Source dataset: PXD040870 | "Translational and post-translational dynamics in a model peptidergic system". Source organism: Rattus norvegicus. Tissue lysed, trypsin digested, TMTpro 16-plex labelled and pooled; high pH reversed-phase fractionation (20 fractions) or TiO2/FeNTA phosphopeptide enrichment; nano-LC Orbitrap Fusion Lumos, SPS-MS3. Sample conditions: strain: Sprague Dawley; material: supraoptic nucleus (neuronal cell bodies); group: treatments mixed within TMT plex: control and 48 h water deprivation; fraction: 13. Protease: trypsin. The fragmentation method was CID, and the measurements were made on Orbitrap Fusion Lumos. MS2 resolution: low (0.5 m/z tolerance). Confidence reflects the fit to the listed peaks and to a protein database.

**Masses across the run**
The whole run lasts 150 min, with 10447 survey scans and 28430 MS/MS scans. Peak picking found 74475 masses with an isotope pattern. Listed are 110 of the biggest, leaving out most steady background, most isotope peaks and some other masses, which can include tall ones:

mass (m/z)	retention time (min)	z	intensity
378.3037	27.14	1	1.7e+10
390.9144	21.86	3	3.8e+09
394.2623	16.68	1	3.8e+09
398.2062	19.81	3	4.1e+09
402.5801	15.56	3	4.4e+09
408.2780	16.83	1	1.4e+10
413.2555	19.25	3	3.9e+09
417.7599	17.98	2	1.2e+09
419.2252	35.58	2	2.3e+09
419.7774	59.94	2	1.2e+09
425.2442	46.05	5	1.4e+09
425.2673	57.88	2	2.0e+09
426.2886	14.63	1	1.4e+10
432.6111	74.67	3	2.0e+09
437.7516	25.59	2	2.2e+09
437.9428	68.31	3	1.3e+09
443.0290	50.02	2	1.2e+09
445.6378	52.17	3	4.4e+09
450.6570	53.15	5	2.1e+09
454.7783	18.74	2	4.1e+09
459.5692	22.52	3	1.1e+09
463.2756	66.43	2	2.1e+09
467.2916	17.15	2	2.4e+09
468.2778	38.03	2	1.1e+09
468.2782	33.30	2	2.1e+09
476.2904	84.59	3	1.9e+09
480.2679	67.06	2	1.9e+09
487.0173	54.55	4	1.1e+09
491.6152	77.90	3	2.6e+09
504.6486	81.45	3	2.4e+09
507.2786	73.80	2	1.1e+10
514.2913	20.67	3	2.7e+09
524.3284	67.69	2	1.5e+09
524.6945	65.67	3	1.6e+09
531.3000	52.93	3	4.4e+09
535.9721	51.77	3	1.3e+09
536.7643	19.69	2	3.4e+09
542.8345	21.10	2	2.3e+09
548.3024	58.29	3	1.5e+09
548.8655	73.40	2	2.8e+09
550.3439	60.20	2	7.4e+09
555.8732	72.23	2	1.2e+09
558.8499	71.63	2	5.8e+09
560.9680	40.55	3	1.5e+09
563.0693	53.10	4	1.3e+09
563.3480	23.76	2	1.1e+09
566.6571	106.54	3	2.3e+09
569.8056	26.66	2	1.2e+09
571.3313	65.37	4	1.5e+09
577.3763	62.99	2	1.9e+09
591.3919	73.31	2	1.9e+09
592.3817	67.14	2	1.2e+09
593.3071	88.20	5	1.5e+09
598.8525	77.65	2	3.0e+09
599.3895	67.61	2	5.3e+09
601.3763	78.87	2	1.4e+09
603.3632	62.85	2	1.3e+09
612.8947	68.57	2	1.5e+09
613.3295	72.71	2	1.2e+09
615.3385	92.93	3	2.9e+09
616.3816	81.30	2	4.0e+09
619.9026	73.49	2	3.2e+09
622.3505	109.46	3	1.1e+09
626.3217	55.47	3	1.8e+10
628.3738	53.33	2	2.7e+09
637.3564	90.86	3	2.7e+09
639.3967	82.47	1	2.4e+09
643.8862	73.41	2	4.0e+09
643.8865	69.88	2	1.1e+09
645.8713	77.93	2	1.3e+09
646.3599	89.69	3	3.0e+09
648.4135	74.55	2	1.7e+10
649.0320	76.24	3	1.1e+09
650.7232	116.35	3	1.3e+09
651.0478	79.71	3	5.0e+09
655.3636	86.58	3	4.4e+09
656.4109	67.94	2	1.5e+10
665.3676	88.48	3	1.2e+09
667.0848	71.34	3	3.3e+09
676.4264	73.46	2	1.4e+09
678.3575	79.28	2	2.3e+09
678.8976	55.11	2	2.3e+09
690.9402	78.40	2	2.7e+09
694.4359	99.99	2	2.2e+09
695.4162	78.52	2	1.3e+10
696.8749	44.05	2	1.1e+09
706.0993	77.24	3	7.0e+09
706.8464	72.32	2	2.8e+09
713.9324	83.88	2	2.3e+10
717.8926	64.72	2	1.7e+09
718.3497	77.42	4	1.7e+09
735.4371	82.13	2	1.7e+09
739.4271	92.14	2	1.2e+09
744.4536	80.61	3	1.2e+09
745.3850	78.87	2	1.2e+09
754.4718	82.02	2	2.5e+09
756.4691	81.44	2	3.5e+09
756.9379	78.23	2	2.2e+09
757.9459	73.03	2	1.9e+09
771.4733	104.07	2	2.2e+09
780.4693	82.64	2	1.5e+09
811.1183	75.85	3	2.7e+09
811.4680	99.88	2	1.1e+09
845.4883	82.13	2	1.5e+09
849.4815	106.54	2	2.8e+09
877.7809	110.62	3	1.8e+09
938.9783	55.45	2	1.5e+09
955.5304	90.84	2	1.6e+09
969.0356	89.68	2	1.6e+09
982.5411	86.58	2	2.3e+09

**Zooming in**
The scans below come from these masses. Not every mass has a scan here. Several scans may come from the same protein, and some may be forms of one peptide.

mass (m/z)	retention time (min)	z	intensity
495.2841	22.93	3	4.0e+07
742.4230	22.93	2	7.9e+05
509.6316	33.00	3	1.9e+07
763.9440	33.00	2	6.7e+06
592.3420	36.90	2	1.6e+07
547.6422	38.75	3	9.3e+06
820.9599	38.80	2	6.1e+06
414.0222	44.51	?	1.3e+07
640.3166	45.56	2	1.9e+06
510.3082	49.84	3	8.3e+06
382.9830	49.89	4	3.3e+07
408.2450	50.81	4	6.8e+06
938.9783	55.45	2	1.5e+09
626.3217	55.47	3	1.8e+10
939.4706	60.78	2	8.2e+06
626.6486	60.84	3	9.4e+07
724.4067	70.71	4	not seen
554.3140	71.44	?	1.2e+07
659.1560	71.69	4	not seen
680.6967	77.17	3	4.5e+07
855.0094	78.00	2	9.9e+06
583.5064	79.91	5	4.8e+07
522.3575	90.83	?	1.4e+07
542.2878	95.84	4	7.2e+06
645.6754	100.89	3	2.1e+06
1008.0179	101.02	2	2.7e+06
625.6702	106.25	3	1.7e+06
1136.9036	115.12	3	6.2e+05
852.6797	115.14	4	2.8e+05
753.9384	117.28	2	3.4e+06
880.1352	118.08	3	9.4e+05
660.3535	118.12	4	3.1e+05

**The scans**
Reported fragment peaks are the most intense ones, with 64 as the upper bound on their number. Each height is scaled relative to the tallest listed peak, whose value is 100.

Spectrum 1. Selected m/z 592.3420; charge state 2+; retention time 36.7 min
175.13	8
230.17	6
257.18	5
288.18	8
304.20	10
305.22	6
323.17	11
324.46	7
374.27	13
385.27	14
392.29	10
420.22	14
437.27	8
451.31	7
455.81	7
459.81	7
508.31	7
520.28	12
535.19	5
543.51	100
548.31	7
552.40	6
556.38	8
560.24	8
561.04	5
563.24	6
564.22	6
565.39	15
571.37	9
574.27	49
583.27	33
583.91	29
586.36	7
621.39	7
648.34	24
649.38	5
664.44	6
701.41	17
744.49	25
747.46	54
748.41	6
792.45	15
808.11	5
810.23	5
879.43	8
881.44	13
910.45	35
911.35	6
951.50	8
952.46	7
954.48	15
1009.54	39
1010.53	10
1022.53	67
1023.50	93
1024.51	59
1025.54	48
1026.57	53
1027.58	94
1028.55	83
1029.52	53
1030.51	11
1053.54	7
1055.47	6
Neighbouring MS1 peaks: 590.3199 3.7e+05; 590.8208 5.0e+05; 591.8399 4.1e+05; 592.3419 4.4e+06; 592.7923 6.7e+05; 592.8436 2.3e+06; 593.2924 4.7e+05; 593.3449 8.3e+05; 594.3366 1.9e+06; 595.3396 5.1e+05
Likeliest peptide: [+304.2071]-SQQVYVR
ID confidence: very high
Next best: nothing close
Peak assignments: 747.46: b4, 1009.54: b6, 910.45: b5, 583.27: prec-H2O(2+), 648.34: b3, 792.45: y6, 420.22: y3-NH3, 520.28: b2, 392.29: b1, 1010.53: b6 isotope, 175.13: y1, 437.27: y3, 664.44: y5, 911.35: b5 isotope, 748.41: b4 isotope, 649.38: b3 isotope, 257.18: y2-NH3

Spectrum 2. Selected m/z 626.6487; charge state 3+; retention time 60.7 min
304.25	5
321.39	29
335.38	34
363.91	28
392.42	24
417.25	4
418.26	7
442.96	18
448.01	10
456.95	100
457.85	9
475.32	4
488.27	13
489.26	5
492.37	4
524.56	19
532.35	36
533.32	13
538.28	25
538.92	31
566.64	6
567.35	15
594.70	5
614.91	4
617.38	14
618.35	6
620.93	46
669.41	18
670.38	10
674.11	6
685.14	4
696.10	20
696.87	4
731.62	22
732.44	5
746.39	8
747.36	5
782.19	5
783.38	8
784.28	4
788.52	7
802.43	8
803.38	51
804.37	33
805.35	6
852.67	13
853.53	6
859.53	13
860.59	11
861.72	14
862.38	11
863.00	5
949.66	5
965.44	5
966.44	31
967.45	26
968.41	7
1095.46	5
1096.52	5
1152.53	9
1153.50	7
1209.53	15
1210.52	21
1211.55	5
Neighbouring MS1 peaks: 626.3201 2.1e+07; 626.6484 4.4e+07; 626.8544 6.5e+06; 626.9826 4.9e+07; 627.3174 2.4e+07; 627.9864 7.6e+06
Likeliest peptide: [+304.2071]-IGGHGGEYGEEALQ[+0.9840]R
ID confidence: high
Next best: nothing close
Peak assignments: 456.95: b7(2+), 803.38: y7, 620.93: prec-H2O(3+), 532.35: b3, 335.38: b4(2+), 804.37: y7 isotope, 966.44: y8, 363.91: b5(2+), 538.28: b8(2+), 392.42: b6(2+), 731.62: b12(2+), 696.10: b11(2+), 669.41: b4, 1209.53: y11, 617.38: y5, 852.67: b14(2+), 533.32: b3 isotope, 488.27: y4, 670.38: b4 isotope, 448.01: b7-H2O(2+), 1152.53: y10, 783.38: b6, 746.39: y6, 1153.50: y10 isotope, 418.26: b1, 618.35: y5 isotope, 304.25: y2, 747.36: y6 isotope, 489.26: y4 isotope, 1095.46: y9, 475.32: b2, 784.28: b6 isotope, 417.25: y3

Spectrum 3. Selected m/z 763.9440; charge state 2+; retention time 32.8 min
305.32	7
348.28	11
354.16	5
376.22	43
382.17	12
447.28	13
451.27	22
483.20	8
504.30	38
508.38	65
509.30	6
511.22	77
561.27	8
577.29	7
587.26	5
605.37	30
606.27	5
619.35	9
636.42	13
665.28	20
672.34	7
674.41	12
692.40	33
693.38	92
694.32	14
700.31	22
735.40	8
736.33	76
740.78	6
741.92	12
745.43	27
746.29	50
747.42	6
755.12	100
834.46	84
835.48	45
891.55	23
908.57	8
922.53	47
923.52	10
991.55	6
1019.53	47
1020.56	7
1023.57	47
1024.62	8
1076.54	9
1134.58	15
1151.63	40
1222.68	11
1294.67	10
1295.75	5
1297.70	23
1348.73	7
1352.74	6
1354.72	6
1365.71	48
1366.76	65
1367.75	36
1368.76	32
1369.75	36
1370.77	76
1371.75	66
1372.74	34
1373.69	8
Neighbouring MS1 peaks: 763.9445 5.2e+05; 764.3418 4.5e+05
Likeliest peptide: [+304.2071]-AQTSAAGQGK[+304.2071]
ID confidence: very high
Next best: nothing close
Peak assignments: 755.12: prec-H2O(2+), 693.38: y4, 834.46: b6, 508.38: y2, 1023.57: y8, 1019.53: b8, 922.53: y7, 835.48: y6, 376.22: b1, 1151.63: y9, 504.30: b2, 692.40: b4, 605.37: b3, 745.43: b5-H2O, 891.55: b7, 451.27: y1, 1134.58: y9-NH3, 694.32: y4 isotope, 636.42: y3, 674.41: b4-H2O, 348.28: a1, 923.52: y7 isotope, 1076.54: b9, 619.35: y3-NH3, 735.40: a5, 1024.62: y8 isotope, 1020.56: b8 isotope, 577.29: a3, 509.30: y2 isotope, 991.55: a8, 606.27: b3 isotope, 587.26: b3-H2O

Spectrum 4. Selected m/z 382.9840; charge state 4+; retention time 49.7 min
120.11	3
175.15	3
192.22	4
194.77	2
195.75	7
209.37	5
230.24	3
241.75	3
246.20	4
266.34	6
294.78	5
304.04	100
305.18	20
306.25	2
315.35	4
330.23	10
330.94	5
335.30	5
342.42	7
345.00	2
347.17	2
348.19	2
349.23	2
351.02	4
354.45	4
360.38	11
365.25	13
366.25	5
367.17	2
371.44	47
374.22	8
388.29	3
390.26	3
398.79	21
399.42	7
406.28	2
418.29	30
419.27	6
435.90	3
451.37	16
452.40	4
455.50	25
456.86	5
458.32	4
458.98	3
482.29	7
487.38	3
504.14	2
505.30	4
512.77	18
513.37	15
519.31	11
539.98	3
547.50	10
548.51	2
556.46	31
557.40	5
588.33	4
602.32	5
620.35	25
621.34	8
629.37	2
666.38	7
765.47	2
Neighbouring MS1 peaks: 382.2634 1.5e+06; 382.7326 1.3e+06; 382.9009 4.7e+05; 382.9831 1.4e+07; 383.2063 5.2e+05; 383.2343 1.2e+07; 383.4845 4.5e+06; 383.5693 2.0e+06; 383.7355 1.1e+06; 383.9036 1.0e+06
Likeliest peptide: [+304.2071]-LSDLHAHK[+304.2071]
ID confidence: very high
Next best: nothing close
Peak assignments: 304.04: y5(3+), 371.44: y7(3+), 556.46: y7(2+), 418.29: b1, 620.35: b3, 455.50: y5(2+), 398.79: y4(2+), 512.77: y6(2+), 451.37: y1, 360.38: b7(3+), 547.50: y7-H2O(2+), 330.23: y3(2+), 621.34: b3 isotope, 419.27: b1 isotope, 452.40: y1 isotope, 588.33: y2, 505.30: b2

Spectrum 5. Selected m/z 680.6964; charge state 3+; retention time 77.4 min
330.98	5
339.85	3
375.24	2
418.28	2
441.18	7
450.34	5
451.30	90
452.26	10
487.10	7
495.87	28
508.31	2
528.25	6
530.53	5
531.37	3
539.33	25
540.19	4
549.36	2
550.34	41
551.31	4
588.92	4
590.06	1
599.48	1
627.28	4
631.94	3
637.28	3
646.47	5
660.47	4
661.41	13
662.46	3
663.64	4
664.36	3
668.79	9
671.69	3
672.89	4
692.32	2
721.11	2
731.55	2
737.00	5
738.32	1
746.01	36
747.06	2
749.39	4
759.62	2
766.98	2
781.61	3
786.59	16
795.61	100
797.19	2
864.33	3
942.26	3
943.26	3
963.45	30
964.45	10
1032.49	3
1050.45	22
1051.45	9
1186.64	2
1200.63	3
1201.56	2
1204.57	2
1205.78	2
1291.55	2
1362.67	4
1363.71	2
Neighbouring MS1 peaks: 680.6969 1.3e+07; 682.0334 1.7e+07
Likeliest peptide: TYFSHIDVSPGSAQVK[+304.2071]
ID confidence: very high
Next best: nothing close
Peak assignments: 795.61: b15(2+), 451.30: y1, 550.34: y2, 746.01: b14(2+), 963.45: b8, 495.87: y7(2+), 539.33: y8(2+), 1050.45: b9, 786.59: b15-H2O(2+), 661.41: y3-NH3, 964.45: b8 isotope, 452.26: y1 isotope, 1051.45: b9 isotope, 588.92: y9(2+), 672.89: b13-H2O(2+), 660.47: y3-H2O, 551.31: y2 isotope, 1362.67: b13, 1032.49: b9-H2O, 864.33: b7, 662.46: y3-NH3 isotope, 339.85: y3(2+), 1204.57: b11, 1363.71: b13 isotope

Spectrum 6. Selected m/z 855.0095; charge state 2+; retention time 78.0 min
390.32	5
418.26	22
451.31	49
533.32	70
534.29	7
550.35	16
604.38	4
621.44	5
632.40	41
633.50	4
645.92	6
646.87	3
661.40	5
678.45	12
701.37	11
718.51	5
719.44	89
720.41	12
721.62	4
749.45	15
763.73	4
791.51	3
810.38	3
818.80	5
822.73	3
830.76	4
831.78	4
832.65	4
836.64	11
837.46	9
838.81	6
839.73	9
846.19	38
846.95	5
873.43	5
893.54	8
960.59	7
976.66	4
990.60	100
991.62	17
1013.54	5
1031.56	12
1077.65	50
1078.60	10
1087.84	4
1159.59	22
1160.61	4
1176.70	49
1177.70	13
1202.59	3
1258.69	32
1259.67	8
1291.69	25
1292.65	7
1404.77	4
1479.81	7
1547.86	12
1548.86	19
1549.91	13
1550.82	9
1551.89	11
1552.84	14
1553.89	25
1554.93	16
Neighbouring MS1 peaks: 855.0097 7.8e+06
Compared with scan 5, this peptide measures about 331.06 Da lighter. Recurring here: scan 5's y1 and y2. Shifted by that mass: that scan's b7 to 533.32 (b2 here), b8 to 632.40 (b3 here), b9 to 719.44 (b4 here), b11 to 873.43 (b6 here), b13 to 1031.56 (b8 here).
Likeliest peptide: [+304.2071]-IDVSPGSAQVK[+304.2071]
ID confidence: very high
Next best: nothing close
Peak assignments: 990.60: y7, 719.44: b4, 533.32: b2, 1077.65: y8, 451.31: y1, 1176.70: y9, 632.40: b3, 846.19: prec-H2O(2+), 1258.69: b10, 1291.69: y10, 1159.59: b9, 418.26: b1, 991.62: y7 isotope, 550.35: y2, 749.45: y4, 1177.70: y9 isotope, 1031.56: b8, 720.41: b4 isotope, 678.45: y3, 701.37: b4-H2O, 836.64: y5, 1078.60: y8 isotope, 1259.67: b10 isotope, 893.54: y6, 960.59: b7, 1292.65: y10 isotope, 534.29: b2 isotope, 661.40: y3-NH3, 390.32: a1, 873.43: b6, 1013.54: b8-H2O, 1160.61: b9 isotope, 604.38: a3, 633.50: b3 isotope

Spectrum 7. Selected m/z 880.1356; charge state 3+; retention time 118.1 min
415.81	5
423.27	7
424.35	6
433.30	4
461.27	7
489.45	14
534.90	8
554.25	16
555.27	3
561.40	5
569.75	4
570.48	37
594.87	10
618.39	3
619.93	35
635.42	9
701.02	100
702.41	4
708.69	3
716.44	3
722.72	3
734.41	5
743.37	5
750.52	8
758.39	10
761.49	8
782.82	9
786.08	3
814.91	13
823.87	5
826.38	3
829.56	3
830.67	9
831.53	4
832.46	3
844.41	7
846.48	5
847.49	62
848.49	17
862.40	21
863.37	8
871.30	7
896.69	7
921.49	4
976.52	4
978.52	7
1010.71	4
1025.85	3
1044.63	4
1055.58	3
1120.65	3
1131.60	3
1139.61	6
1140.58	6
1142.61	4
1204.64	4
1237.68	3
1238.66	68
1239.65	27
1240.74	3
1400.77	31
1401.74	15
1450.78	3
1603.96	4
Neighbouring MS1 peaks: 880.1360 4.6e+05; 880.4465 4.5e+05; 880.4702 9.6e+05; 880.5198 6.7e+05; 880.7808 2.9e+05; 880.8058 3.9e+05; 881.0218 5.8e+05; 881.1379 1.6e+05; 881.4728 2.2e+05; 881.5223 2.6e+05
Likeliest peptide: [+304.2071]-ANASIC[+57.0215]FAVPDPLMPDPSK[+304.2071]
ID confidence: very high
Next best: nothing close
Peak assignments: 701.02: y10(2+), 1238.66: b9, 847.49: y5, 570.48: b8(2+), 619.93: b9(2+), 1400.77: y10, 1239.65: b9 isotope, 848.49: y5 isotope, 1401.74: y10 isotope, 594.87: y8(2+), 635.42: y3, 534.90: b7(2+), 761.49: b5, 750.52: y4 or y11(2+), 896.69: b14(2+), 978.52: y6, 1139.61: b8, 1140.58: b8 isotope, 743.37: b5-H2O, 561.40: b3, 433.30: y1-H2O, 921.49: b6, 618.39: y3-NH3, 1450.78: b11, 786.08: y12(2+), 829.56: y5-H2O

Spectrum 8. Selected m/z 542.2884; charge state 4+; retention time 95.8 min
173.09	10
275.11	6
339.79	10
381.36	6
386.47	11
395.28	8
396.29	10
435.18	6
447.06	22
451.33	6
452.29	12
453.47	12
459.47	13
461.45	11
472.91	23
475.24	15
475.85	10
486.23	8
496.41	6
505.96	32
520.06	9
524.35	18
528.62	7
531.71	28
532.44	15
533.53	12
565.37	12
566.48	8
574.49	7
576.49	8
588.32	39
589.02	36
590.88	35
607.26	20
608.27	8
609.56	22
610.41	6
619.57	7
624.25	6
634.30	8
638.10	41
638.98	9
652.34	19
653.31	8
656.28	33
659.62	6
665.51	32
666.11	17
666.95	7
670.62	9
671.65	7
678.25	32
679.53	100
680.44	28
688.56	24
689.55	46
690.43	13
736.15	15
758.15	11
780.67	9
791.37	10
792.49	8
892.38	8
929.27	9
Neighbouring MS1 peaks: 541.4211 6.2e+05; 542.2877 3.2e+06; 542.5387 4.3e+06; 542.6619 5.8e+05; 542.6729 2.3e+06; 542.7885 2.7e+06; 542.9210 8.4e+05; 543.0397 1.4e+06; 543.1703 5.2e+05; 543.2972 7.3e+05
Likeliest peptide: [+304.2071]-FLSHC[+57.0215]LLVTLAC[+57.0215]HHPG
ID confidence: very high
Next best: nothing close
Peak assignments: 679.53: b9-H2O(2+), 689.55: y12(2+), 638.10: b8(2+), 588.32: b7(2+), 665.51: b14(3+), 505.96: y13(3+), 678.25: y6, 531.71: b6(2+), 688.56: b9(2+), 447.06: y4 or y8(2+), 609.56: y11(2+), 607.26: y5, 652.34: b3, 475.24: b5(2+), 452.29: b1, 565.37: b2, 758.15: y13(2+), 339.79: y6(2+), 173.09: y2, 791.37: y7, 396.29: y7(2+), 929.27: b13(2+), 780.67: b11(2+), 395.28: b4(2+), 892.38: y8, 634.30: b3-H2O, 608.27: y5 isotope, 653.31: b3 isotope, 496.41: y9(2+), 624.25: a3

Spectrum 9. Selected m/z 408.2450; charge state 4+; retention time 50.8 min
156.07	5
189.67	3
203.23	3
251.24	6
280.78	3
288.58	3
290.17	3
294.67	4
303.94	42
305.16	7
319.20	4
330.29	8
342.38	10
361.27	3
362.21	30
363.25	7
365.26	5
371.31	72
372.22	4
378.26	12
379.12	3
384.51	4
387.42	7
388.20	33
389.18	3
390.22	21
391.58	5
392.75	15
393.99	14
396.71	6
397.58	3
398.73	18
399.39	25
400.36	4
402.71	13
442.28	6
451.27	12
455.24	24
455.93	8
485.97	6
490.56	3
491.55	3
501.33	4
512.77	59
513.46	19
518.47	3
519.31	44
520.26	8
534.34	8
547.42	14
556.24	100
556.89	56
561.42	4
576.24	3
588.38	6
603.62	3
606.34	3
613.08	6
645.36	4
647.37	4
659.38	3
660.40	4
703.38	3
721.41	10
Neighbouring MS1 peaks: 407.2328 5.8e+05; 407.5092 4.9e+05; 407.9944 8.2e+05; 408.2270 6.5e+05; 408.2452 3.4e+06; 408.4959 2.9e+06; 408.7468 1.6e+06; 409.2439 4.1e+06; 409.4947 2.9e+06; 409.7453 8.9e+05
Compared with scan 4, this peptide measures about 101.04 Da heavier. Shared peaks include that scan's y1, y4(2+), y5(2+), y6(2+), y7(2+) and y7(3+). Moved by the same mass: scan 4's b1 to 519.31 (b2 here), b2 to 606.34 (b3 here), b3 to 721.41 (b4 here).
Likeliest peptide: [+304.2071]-TLSDLHAHK[+304.2071]
ID confidence: very high
Next best: nothing close
Peak assignments: 556.24: y7(2+), 371.31: y7(3+), 512.77: y6(2+), 519.31: b2, 303.94: y5(3+) or b3(2+), 455.24: y5(2+), 398.73: y4(2+), 547.42: y7-H2O(2+), 378.26: a1, 451.27: y1, 342.38: y6(3+), 721.41: b4, 520.26: b2 isotope, 501.33: b2-H2O, 659.38: y3, 606.34: b3

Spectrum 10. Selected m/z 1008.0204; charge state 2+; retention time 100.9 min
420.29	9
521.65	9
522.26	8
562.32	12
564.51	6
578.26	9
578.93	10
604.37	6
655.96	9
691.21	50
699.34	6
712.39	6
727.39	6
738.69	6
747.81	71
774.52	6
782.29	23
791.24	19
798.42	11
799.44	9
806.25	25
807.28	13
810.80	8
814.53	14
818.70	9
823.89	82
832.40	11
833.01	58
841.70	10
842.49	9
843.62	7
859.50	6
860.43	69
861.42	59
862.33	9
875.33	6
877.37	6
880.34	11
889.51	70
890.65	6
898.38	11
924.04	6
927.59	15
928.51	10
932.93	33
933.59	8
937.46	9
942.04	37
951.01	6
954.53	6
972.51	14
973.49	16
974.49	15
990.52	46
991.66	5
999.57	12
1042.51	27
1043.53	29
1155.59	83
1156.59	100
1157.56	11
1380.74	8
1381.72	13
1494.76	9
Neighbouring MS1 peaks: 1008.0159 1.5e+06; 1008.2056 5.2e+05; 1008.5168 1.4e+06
Likeliest peptide: [+304.2071]-AADHVEDLPGALSTLSD
ID confidence: very high
Next best: nothing close
Peak assignments: 1155.59: b8, 860.43: y9, 1042.51: b7, 973.49: y10, 927.59: b6, 562.32: b3, 798.42: b5, 928.51: b6 isotope, 578.26: b8(2+), 522.26: y5, 1380.74: b11, 699.34: b4, 727.39: y14(2+)

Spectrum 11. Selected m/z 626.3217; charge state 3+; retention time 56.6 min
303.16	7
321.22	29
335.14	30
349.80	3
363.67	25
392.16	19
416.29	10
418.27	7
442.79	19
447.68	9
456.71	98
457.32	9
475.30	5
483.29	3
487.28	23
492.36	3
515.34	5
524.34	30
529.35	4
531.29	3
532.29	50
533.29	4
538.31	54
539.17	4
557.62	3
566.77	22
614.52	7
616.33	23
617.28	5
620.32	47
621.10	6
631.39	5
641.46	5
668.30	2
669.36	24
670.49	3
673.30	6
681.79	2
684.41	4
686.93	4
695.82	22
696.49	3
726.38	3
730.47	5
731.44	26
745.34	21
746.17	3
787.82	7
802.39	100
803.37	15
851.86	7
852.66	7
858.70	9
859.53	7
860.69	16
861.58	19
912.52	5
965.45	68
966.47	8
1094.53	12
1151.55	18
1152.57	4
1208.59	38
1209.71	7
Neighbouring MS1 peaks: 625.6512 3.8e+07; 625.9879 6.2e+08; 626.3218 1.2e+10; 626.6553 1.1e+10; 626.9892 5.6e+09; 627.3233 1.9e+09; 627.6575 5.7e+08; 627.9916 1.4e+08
Relative to scan 2, this peptide measures about 0.98 Da lighter. The peaks in common include scan 2's b4, b4(2+), b5(2+), b6(2+), b7(2+), b8(2+), b11(2+) and b12(2+).
Likeliest peptide: [+304.2071]-IGGHGGEYGEEALQR
ID confidence: very high
Next best: nothing close
Peak assignments: 802.39: y7, 456.71: b7(2+), 965.45: y8, 538.31: b8(2+), 532.29: b3, 620.32: prec-H2O(3+), 1208.59: y11, 335.14: b4(2+), 731.44: b12(2+), 363.67: b5(2+), 669.36: b4, 487.28: y4, 616.33: y5, 566.77: b9(2+), 695.82: b11(2+), 745.34: y6, 392.16: b6(2+), 1151.55: y10, 803.37: y7 isotope, 1094.53: y9, 416.29: y3, 447.68: b7-H2O(2+), 966.47: y8 isotope, 1209.71: y11 isotope, 303.16: y2, 851.86: b14(2+), 787.82: b13(2+), 418.27: b1, 673.30: y12(2+), 475.30: b2, 617.28: y5 isotope, 730.47: y14(2+), 912.52: b7, 631.39: b10(2+), 529.35: b8-H2O(2+), 533.29: b3 isotope, 1152.57: y10 isotope, 746.17: y6 isotope, 483.29: y8(2+), 670.49: b4 isotope, 726.38: b5

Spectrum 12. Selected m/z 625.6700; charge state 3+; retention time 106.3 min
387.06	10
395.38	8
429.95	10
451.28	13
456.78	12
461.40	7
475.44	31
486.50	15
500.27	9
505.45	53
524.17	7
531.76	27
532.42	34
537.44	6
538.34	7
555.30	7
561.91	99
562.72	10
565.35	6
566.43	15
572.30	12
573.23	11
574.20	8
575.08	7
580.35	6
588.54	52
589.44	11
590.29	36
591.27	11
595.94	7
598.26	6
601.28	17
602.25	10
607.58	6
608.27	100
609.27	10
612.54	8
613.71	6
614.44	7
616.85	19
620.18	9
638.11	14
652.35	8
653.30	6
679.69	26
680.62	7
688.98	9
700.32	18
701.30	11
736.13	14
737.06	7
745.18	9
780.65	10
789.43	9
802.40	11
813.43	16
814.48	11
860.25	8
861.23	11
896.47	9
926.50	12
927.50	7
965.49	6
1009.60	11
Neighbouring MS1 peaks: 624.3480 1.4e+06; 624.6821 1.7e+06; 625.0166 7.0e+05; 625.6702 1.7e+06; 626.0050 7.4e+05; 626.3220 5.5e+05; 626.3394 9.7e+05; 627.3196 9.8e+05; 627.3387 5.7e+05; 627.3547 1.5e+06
Compared with scan 8, the neutral mass is about 291.14 Da lighter. Recurring here: scan 8's b2, b3, b4(2+), b6(2+), b7(2+), b8(2+) and b11(2+). Moved by the same mass, divided by the ion's charge: scan 8's y6 to 387.06 (y3 here), y7 to 500.27 (y4 here), y8 to 601.28 (y5 here), y13(2+) to 612.54 (y10(2+) here).
Likeliest peptide: [+304.2071]-FLSHC[+57.0215]LLVTLAC[+57.0215]H
ID confidence: very high
Next best: nothing close
Peak assignments: 588.54: b7(2+), 475.44: b5(2+) or y12(3+), 531.76: b6(2+), 700.32: y6, 601.28: y5, 813.43: y7, 638.11: b8(2+), 736.13: b10-H2O(2+), 926.50: y8, 814.48: y7 isotope, 387.06: y3, 780.65: b11(2+), 745.18: b10(2+), 500.27: y4, 789.43: b4, 652.35: b3, 612.54: y10(2+), 395.38: b4(2+), 927.50: y8 isotope, 565.35: b2, 537.44: a2

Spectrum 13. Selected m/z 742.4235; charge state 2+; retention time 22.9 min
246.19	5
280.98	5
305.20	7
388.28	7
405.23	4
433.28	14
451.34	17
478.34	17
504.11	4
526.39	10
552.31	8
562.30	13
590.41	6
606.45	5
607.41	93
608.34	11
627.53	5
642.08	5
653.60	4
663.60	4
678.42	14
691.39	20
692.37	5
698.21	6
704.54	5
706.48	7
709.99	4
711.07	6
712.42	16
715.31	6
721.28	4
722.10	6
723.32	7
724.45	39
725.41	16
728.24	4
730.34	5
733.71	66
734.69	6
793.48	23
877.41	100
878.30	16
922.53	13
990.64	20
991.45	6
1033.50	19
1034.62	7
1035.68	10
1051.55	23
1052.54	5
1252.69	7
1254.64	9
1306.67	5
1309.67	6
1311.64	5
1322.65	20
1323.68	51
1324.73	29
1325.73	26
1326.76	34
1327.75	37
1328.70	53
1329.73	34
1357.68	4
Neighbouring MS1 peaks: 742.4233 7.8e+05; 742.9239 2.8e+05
Likeliest peptide: [+304.2071]-QEEADRK[+304.2071]
ID confidence: very high
Next best: nothing close
Peak assignments: 877.41: b5, 607.41: y2, 733.71: prec-H2O(2+), 793.48: y4, 1051.55: y6, 691.39: b3, 1033.50: b6, 451.34: y1, 878.30: b5 isotope, 433.28: b1, 922.53: y5, 562.30: b2, 608.34: y2 isotope, 526.39: y6(2+), 388.28: y4-H2O(2+), 590.41: y2-NH3, 1052.54: y6 isotope, 692.37: b3 isotope, 704.54: y3-H2O, 405.23: a1

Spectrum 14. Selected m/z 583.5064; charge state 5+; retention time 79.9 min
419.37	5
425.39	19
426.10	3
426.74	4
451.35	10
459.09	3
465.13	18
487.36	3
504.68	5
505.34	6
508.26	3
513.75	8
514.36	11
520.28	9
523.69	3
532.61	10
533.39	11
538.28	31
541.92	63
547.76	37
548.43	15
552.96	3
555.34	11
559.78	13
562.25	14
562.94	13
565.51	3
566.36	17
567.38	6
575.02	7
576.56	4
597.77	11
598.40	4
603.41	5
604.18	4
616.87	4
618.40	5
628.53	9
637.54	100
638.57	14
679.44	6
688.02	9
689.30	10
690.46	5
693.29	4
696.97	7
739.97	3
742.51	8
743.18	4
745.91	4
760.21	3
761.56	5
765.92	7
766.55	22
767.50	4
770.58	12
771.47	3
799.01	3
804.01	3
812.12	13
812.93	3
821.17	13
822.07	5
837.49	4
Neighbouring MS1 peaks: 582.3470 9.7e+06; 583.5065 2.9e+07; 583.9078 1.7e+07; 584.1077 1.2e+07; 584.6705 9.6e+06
Likeliest peptide: [+304.2071]-VTLAC[+57.0215]HHPGDFTPAMHASLDK[+304.2071]
ID confidence: very high
Next best: nothing close
Peak assignments: 637.54: y9(2+) or y15-H2O(3+), 547.76: b12(3+), 766.55: y4, 566.36: y2, 548.43: y2-H2O, 812.12: b12-H2O(2+), 821.17: b12(2+), 770.58: b11(2+), 451.35: y1, 689.30: b4 or y16(3+), 688.02: y10(2+) or b10-H2O(2+), 567.38: y2 isotope, 505.34: b2, 618.40: b3, 767.50: y4 isotope, 837.49: y5

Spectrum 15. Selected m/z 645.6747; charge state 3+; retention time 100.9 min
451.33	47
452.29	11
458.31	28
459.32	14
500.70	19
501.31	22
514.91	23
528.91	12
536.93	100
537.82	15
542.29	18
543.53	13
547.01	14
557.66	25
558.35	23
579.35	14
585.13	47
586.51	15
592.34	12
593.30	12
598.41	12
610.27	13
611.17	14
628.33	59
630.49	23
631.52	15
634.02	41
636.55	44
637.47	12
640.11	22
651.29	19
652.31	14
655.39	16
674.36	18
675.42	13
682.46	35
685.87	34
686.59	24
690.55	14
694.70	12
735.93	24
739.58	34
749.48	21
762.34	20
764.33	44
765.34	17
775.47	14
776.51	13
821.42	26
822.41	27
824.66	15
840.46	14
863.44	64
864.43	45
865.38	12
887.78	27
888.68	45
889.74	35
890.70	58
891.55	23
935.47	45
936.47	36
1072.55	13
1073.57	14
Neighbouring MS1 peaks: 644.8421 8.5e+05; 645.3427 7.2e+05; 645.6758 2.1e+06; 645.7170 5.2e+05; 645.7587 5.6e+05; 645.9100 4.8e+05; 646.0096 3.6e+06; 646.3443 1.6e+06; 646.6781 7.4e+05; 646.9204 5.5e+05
Likeliest peptide: [+304.2071]-AC[+57.0215]DLVHNFTDAVIR
ID confidence: very high
Next best: nothing close
Peak assignments: 536.93: y9(2+), 863.44: b5, 935.47: y8, 864.43: b5 isotope, 764.33: b4, 739.58: b10(2+), 458.31: y4, 821.42: y7, 651.29: b3, 500.70: b6(2+), 674.36: y6, 765.34: b4 isotope, 586.51: y10(2+), 824.66: b12(2+), 1072.55: y9

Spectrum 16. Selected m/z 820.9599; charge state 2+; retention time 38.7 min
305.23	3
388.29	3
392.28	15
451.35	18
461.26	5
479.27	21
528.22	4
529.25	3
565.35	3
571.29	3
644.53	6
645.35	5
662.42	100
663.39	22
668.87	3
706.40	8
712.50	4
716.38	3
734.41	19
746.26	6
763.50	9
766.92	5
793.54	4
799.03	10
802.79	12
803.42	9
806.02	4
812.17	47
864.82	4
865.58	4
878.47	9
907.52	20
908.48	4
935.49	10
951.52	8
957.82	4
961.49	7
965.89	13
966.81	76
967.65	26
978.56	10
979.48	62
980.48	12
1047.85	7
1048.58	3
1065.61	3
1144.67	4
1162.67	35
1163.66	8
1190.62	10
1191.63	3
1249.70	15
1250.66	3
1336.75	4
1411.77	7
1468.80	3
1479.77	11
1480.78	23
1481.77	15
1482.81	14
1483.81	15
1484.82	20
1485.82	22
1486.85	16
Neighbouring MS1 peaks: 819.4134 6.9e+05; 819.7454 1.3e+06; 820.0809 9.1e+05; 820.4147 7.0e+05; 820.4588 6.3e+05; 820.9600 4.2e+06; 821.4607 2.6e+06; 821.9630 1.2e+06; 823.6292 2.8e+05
Likeliest peptide: [+304.2071]-SSPSASGTPNK[+304.2071]
ID confidence: very high
Next best: nothing close
Peak assignments: 662.42: y3, 979.48: b8, 812.17: prec-H2O(2+), 1162.67: y9, 663.39: b4, 479.27: b2, 907.52: y6, 734.41: b5, 451.35: y1, 1249.70: y10, 392.28: b1, 980.48: b8 isotope, 978.56: y7, 1190.62: b10, 803.42: b6-H2O, 763.50: y4, 878.47: b7, 706.40: a5, 1163.66: y9 isotope, 951.52: a8, 644.53: y3-H2O, 461.26: b2-H2O, 793.54: a6, 1144.67: y9-H2O, 908.48: y6 isotope, 1191.63: b10 isotope, 1065.61: y8, 1250.66: y10 isotope, 565.35: y2, 716.38: b5-H2O

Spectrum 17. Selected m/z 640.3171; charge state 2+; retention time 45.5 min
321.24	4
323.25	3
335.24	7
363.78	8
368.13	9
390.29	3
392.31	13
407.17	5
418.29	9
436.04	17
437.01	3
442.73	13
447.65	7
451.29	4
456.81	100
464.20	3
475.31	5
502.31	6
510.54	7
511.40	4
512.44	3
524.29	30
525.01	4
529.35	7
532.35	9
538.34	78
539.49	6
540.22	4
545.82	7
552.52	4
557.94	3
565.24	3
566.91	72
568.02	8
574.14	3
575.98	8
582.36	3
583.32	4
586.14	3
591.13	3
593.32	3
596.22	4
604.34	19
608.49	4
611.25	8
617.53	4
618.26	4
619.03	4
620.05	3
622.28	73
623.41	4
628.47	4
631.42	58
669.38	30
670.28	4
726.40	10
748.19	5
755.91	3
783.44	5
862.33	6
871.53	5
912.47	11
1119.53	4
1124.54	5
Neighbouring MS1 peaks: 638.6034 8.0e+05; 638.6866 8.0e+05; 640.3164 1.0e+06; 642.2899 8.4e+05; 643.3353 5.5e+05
Compared with scan 11, this peptide measures about 597.32 Da lighter. Recurring here: that scan's b3, b4, b5, b6(2+), b7, b7(2+), b8(2+) and b9(2+). Moved by the same mass: that scan's y8 to 368.13 (y3 here), y11 to 611.25 (y6 here).
Likeliest peptide: [+304.2071]-IGGHGGEYGE
ID confidence: very high
Next best: nothing close
Peak assignments: 456.81: b7(2+), 538.34: b8(2+), 566.91: b9(2+), 631.42: prec-H2O(2+), 669.38: b4, 392.31: b6(2+), 912.47: b7, 726.40: b5, 532.35: b3, 418.29: b1, 368.13: y3, 611.25: y6, 862.33: y9, 748.19: y7, 783.44: b6, 475.31: b2, 670.28: b4 isotope, 390.29: a1

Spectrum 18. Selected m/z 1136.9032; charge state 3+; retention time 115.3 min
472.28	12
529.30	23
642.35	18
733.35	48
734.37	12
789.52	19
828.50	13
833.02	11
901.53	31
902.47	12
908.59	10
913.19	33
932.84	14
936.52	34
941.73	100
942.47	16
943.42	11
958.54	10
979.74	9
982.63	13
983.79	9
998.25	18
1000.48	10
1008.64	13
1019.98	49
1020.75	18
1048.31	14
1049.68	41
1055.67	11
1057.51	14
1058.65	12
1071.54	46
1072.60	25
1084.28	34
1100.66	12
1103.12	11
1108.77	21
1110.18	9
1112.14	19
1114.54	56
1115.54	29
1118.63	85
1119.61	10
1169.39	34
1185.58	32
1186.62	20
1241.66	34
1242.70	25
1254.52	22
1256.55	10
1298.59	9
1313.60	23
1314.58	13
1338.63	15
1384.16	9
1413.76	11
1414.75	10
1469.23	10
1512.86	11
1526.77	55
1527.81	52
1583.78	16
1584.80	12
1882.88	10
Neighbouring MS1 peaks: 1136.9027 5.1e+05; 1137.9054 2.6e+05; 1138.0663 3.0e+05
Likeliest peptide: [+304.2071]-DSPEPAGLGIGDIGPEGDLGAAGGGDGELGSPLR as its M+1 isotope
ID confidence: very high
Next best: nothing close
Peak assignments: 941.73: y21(2+), 1114.54: y12, 1526.77: b13, 1527.81: b13 isotope, 733.35: b4, 1071.54: b8, 1169.39: y26(2+), 1241.66: b10, 1084.28: y24(2+), 913.19: y20(2+), 1185.58: y13, 901.53: b6, 1115.54: y12 isotope, 1072.60: b8 isotope, 1242.70: b10 isotope, 529.30: y5, 1313.60: y15, 1254.52: y28(2+), 1186.62: y13 isotope, 1112.14: b21(2+), 642.35: y6, 998.25: y22(2+), 1583.78: b14, 1338.63: y30(2+), 1057.51: y11, 1048.31: b19(2+), 1314.58: y15 isotope, 828.50: y8, 902.47: b6 isotope, 472.28: y4, 1584.80: b14 isotope, 734.37: b4 isotope, 1055.67: y23(2+), 1413.76: b12, 1103.12: b21-H2O(2+), 1256.55: y14, 958.54: b7, 1000.48: y10, 1414.75: b12 isotope, 1298.59: b11

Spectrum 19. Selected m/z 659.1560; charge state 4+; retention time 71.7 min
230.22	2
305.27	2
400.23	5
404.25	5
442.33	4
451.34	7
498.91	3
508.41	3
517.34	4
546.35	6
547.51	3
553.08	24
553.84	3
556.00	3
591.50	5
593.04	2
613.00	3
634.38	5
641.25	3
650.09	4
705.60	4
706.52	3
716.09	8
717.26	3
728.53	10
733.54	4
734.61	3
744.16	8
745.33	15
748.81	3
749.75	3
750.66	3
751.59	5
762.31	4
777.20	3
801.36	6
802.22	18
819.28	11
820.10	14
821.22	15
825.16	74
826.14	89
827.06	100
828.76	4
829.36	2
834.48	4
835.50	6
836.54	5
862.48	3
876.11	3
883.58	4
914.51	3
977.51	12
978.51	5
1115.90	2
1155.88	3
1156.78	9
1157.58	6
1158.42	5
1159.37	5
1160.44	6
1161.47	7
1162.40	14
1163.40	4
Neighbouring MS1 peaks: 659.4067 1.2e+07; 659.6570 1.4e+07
Likeliest peptide: [+304.2071]-VLSEEDK[+304.2071]NNIK[+304.2071]K[+304.2071]
ID confidence: very high
Next best: nothing close
Peak assignments: 553.08: y6(3+), 977.51: b6, 819.28: b9(2+), 728.53: b11(3+), 451.34: y1, 978.51: b6 isotope, 404.25: b1, 883.58: y2, 517.34: b2, 733.54: b4, 862.48: b5, 876.11: b10(2+), 1115.90: y11(2+)

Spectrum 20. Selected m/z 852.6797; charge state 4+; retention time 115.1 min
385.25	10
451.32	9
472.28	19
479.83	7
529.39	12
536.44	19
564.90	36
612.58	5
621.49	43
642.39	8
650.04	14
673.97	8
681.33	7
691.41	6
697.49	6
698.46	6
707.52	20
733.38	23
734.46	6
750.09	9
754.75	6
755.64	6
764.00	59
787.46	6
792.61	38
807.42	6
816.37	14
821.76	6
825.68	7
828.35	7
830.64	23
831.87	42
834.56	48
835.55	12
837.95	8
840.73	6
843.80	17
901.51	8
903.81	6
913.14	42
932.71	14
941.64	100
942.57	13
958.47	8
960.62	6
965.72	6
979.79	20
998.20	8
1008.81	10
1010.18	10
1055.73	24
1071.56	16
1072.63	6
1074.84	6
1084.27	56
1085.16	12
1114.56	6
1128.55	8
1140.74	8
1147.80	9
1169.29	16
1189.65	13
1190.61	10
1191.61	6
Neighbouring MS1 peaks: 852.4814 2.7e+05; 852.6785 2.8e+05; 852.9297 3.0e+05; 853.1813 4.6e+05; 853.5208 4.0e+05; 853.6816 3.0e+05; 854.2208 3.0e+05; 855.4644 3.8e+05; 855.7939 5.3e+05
Likeliest peptide: [+304.2071]-DSPEPAGLGIGDIGPEGDLGAAGGGDGELGSPLR
ID confidence: very high
Next best: nothing close
Peak assignments: 941.64: y21(2+), 764.00: b13(2+), 1084.27: y24(2+), 621.49: b10(2+), 913.14: y20(2+), 792.61: b14(2+), 564.90: b9(2+), 1055.73: y23(2+), 733.38: b4, 707.52: b12(2+), 536.44: b8(2+), 472.28: y4, 1071.56: b8, 1169.29: y26(2+), 650.04: b11(2+), 529.39: y5, 385.25: y3, 1147.80: b22(2+), 998.20: y22(2+), 901.51: b6, 642.39: y6, 1128.55: b9, 1140.74: y25(2+), 958.47: b7, 828.35: y8, 1114.56: y12, 1072.63: b8 isotope, 734.46: b4 isotope

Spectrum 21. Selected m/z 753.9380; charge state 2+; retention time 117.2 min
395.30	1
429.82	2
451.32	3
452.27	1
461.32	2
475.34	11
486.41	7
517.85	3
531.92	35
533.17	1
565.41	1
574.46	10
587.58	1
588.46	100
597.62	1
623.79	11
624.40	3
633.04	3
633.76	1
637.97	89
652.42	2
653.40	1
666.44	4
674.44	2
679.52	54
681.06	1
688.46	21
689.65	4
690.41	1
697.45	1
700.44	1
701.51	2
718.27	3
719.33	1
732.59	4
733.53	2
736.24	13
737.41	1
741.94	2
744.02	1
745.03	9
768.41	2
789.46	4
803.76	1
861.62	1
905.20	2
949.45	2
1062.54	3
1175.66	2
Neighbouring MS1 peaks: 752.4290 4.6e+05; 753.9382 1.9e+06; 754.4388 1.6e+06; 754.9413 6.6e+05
Against scan 12, this peptide measures about 368.13 Da lighter. Shared peaks include that scan's b4, b6(2+), b7(2+) and b8(2+).
Likeliest peptide: [+304.2071]-FLSHC[+57.0215]LLVTL
ID confidence: very high
Next best: nothing close
Peak assignments: 588.46: b7(2+), 637.97: b8(2+), 679.52: b9-H2O(2+), 531.92: b6(2+), 688.46: b9(2+), 475.34: b5(2+), 745.03: prec-H2O(2+), 789.46: b4, 718.27: y6, 624.40: a3, 1062.54: b6, 719.33: y6 isotope

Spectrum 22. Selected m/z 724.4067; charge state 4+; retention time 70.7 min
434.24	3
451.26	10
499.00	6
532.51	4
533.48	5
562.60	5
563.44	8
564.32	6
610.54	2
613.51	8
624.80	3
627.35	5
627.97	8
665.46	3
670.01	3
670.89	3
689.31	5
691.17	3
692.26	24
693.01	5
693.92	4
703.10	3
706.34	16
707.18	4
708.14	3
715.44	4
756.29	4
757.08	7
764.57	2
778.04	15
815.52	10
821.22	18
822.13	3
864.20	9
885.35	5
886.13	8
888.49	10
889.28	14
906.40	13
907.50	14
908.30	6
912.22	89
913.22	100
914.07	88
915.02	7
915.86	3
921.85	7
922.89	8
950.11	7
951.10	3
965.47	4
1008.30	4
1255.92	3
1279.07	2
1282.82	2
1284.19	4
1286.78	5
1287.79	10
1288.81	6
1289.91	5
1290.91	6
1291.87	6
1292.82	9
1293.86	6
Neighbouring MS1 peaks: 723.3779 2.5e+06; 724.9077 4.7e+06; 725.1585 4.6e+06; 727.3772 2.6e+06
Likeliest peptide: [+304.2071]-EEK[+304.2071]EEEEEEEK[+304.2071]LK[+304.2071]
ID confidence: very high
Next best: nothing close
Peak assignments: 692.26: b6(2+) or y6(2+), 778.04: b11(3+) or y11(3+), 451.26: y1, 950.11: b10(2+), 434.24: b1

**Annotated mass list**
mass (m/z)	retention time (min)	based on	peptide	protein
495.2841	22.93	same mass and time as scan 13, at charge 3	[+304.2071]-QEEADRK[+304.2071]	Cald1
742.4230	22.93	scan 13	[+304.2071]-QEEADRK[+304.2071]	Cald1
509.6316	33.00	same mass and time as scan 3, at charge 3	[+304.2071]-AQTSAAGQGK[+304.2071]	Myh14
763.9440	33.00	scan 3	[+304.2071]-AQTSAAGQGK[+304.2071]	Myh14
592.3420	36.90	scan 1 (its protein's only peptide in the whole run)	[+304.2071]-SQQVYVR	Wasf3 (rests on one peptide)
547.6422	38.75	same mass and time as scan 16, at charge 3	[+304.2071]-SSPSASGTPNK[+304.2071]	Cald1
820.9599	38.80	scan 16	[+304.2071]-SSPSASGTPNK[+304.2071]	Cald1
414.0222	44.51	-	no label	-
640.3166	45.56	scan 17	[+304.2071]-IGGHGGEYGE	Hba1 (or a close relative)
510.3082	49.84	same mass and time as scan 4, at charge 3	[+304.2071]-LSDLHAHK[+304.2071]	Hba1 (or a close relative)
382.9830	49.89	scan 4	[+304.2071]-LSDLHAHK[+304.2071]	Hba1 (or a close relative)
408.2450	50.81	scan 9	[+304.2071]-TLSDLHAHK[+304.2071]	Hba1 (or a close relative)
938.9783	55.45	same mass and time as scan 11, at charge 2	[+304.2071]-IGGHGGEYGEEALQR	Hba1 (or a close relative)
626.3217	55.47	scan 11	[+304.2071]-IGGHGGEYGEEALQR	Hba1 (or a close relative)
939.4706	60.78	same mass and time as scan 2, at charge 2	[+304.2071]-IGGHGGEYGEEALQ[+0.9840]R	Hba1 (or a close relative)
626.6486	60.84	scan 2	[+304.2071]-IGGHGGEYGEEALQ[+0.9840]R	Hba1 (or a close relative)
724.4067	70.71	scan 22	[+304.2071]-EEK[+304.2071]EEEEEEEK[+304.2071]LK[+304.2071]	Cald1
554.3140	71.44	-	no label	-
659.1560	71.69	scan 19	[+304.2071]-VLSEEDK[+304.2071]NNIK[+304.2071]K[+304.2071]	a variant or close relative of Hba1
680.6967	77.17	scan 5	TYFSHIDVSPGSAQVK[+304.2071]	Hba1 (or a close relative)
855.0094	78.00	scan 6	[+304.2071]-IDVSPGSAQVK[+304.2071]	Hba1 (or a close relative)
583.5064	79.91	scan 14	[+304.2071]-VTLAC[+57.0215]HHPGDFTPAMHASLDK[+304.2071]	Hba1 (or a close relative)
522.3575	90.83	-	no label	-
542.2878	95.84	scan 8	[+304.2071]-FLSHC[+57.0215]LLVTLAC[+57.0215]HHPG	Hba1 (or a close relative)
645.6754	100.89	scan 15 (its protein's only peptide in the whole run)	[+304.2071]-AC[+57.0215]DLVHNFTDAVIR	Cyp4f17 (rests on one peptide)
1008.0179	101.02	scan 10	[+304.2071]-AADHVEDLPGALSTLSD	Hba1 (or a close relative)
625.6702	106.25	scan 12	[+304.2071]-FLSHC[+57.0215]LLVTLAC[+57.0215]H	Hba1 (or a close relative)
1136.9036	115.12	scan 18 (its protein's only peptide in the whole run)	[+304.2071]-DSPEPAGLGIGDIGPEGDLGAAGGGDGELGSPLR as its M+1 isotope	Psd2 (rests on one peptide)
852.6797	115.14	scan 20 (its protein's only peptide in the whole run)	[+304.2071]-DSPEPAGLGIGDIGPEGDLGAAGGGDGELGSPLR	Psd2 (rests on one peptide)
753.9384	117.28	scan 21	[+304.2071]-FLSHC[+57.0215]LLVTL	Hba1 (or a close relative)
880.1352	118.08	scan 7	[+304.2071]-ANASIC[+57.0215]FAVPDPLMPDPSK[+304.2071]	Prkra
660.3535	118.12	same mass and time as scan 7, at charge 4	[+304.2071]-ANASIC[+57.0215]FAVPDPLMPDPSK[+304.2071]	Prkra

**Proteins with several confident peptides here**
- Scans 2, 4, 5, 6, 8, 9, 10, 11, 12, 14, 17, 19 and 21: 12 peptides of Hemoglobin subunit alpha-1/2 (Hba1, P01946) or of its close relatives.
- Scans 13, 16 and 22: 3 peptides of Non-muscle caldesmon (Cald1, Q62736). These scans cover residues 180-192, 327-333 and 461-471 of its 531 residues.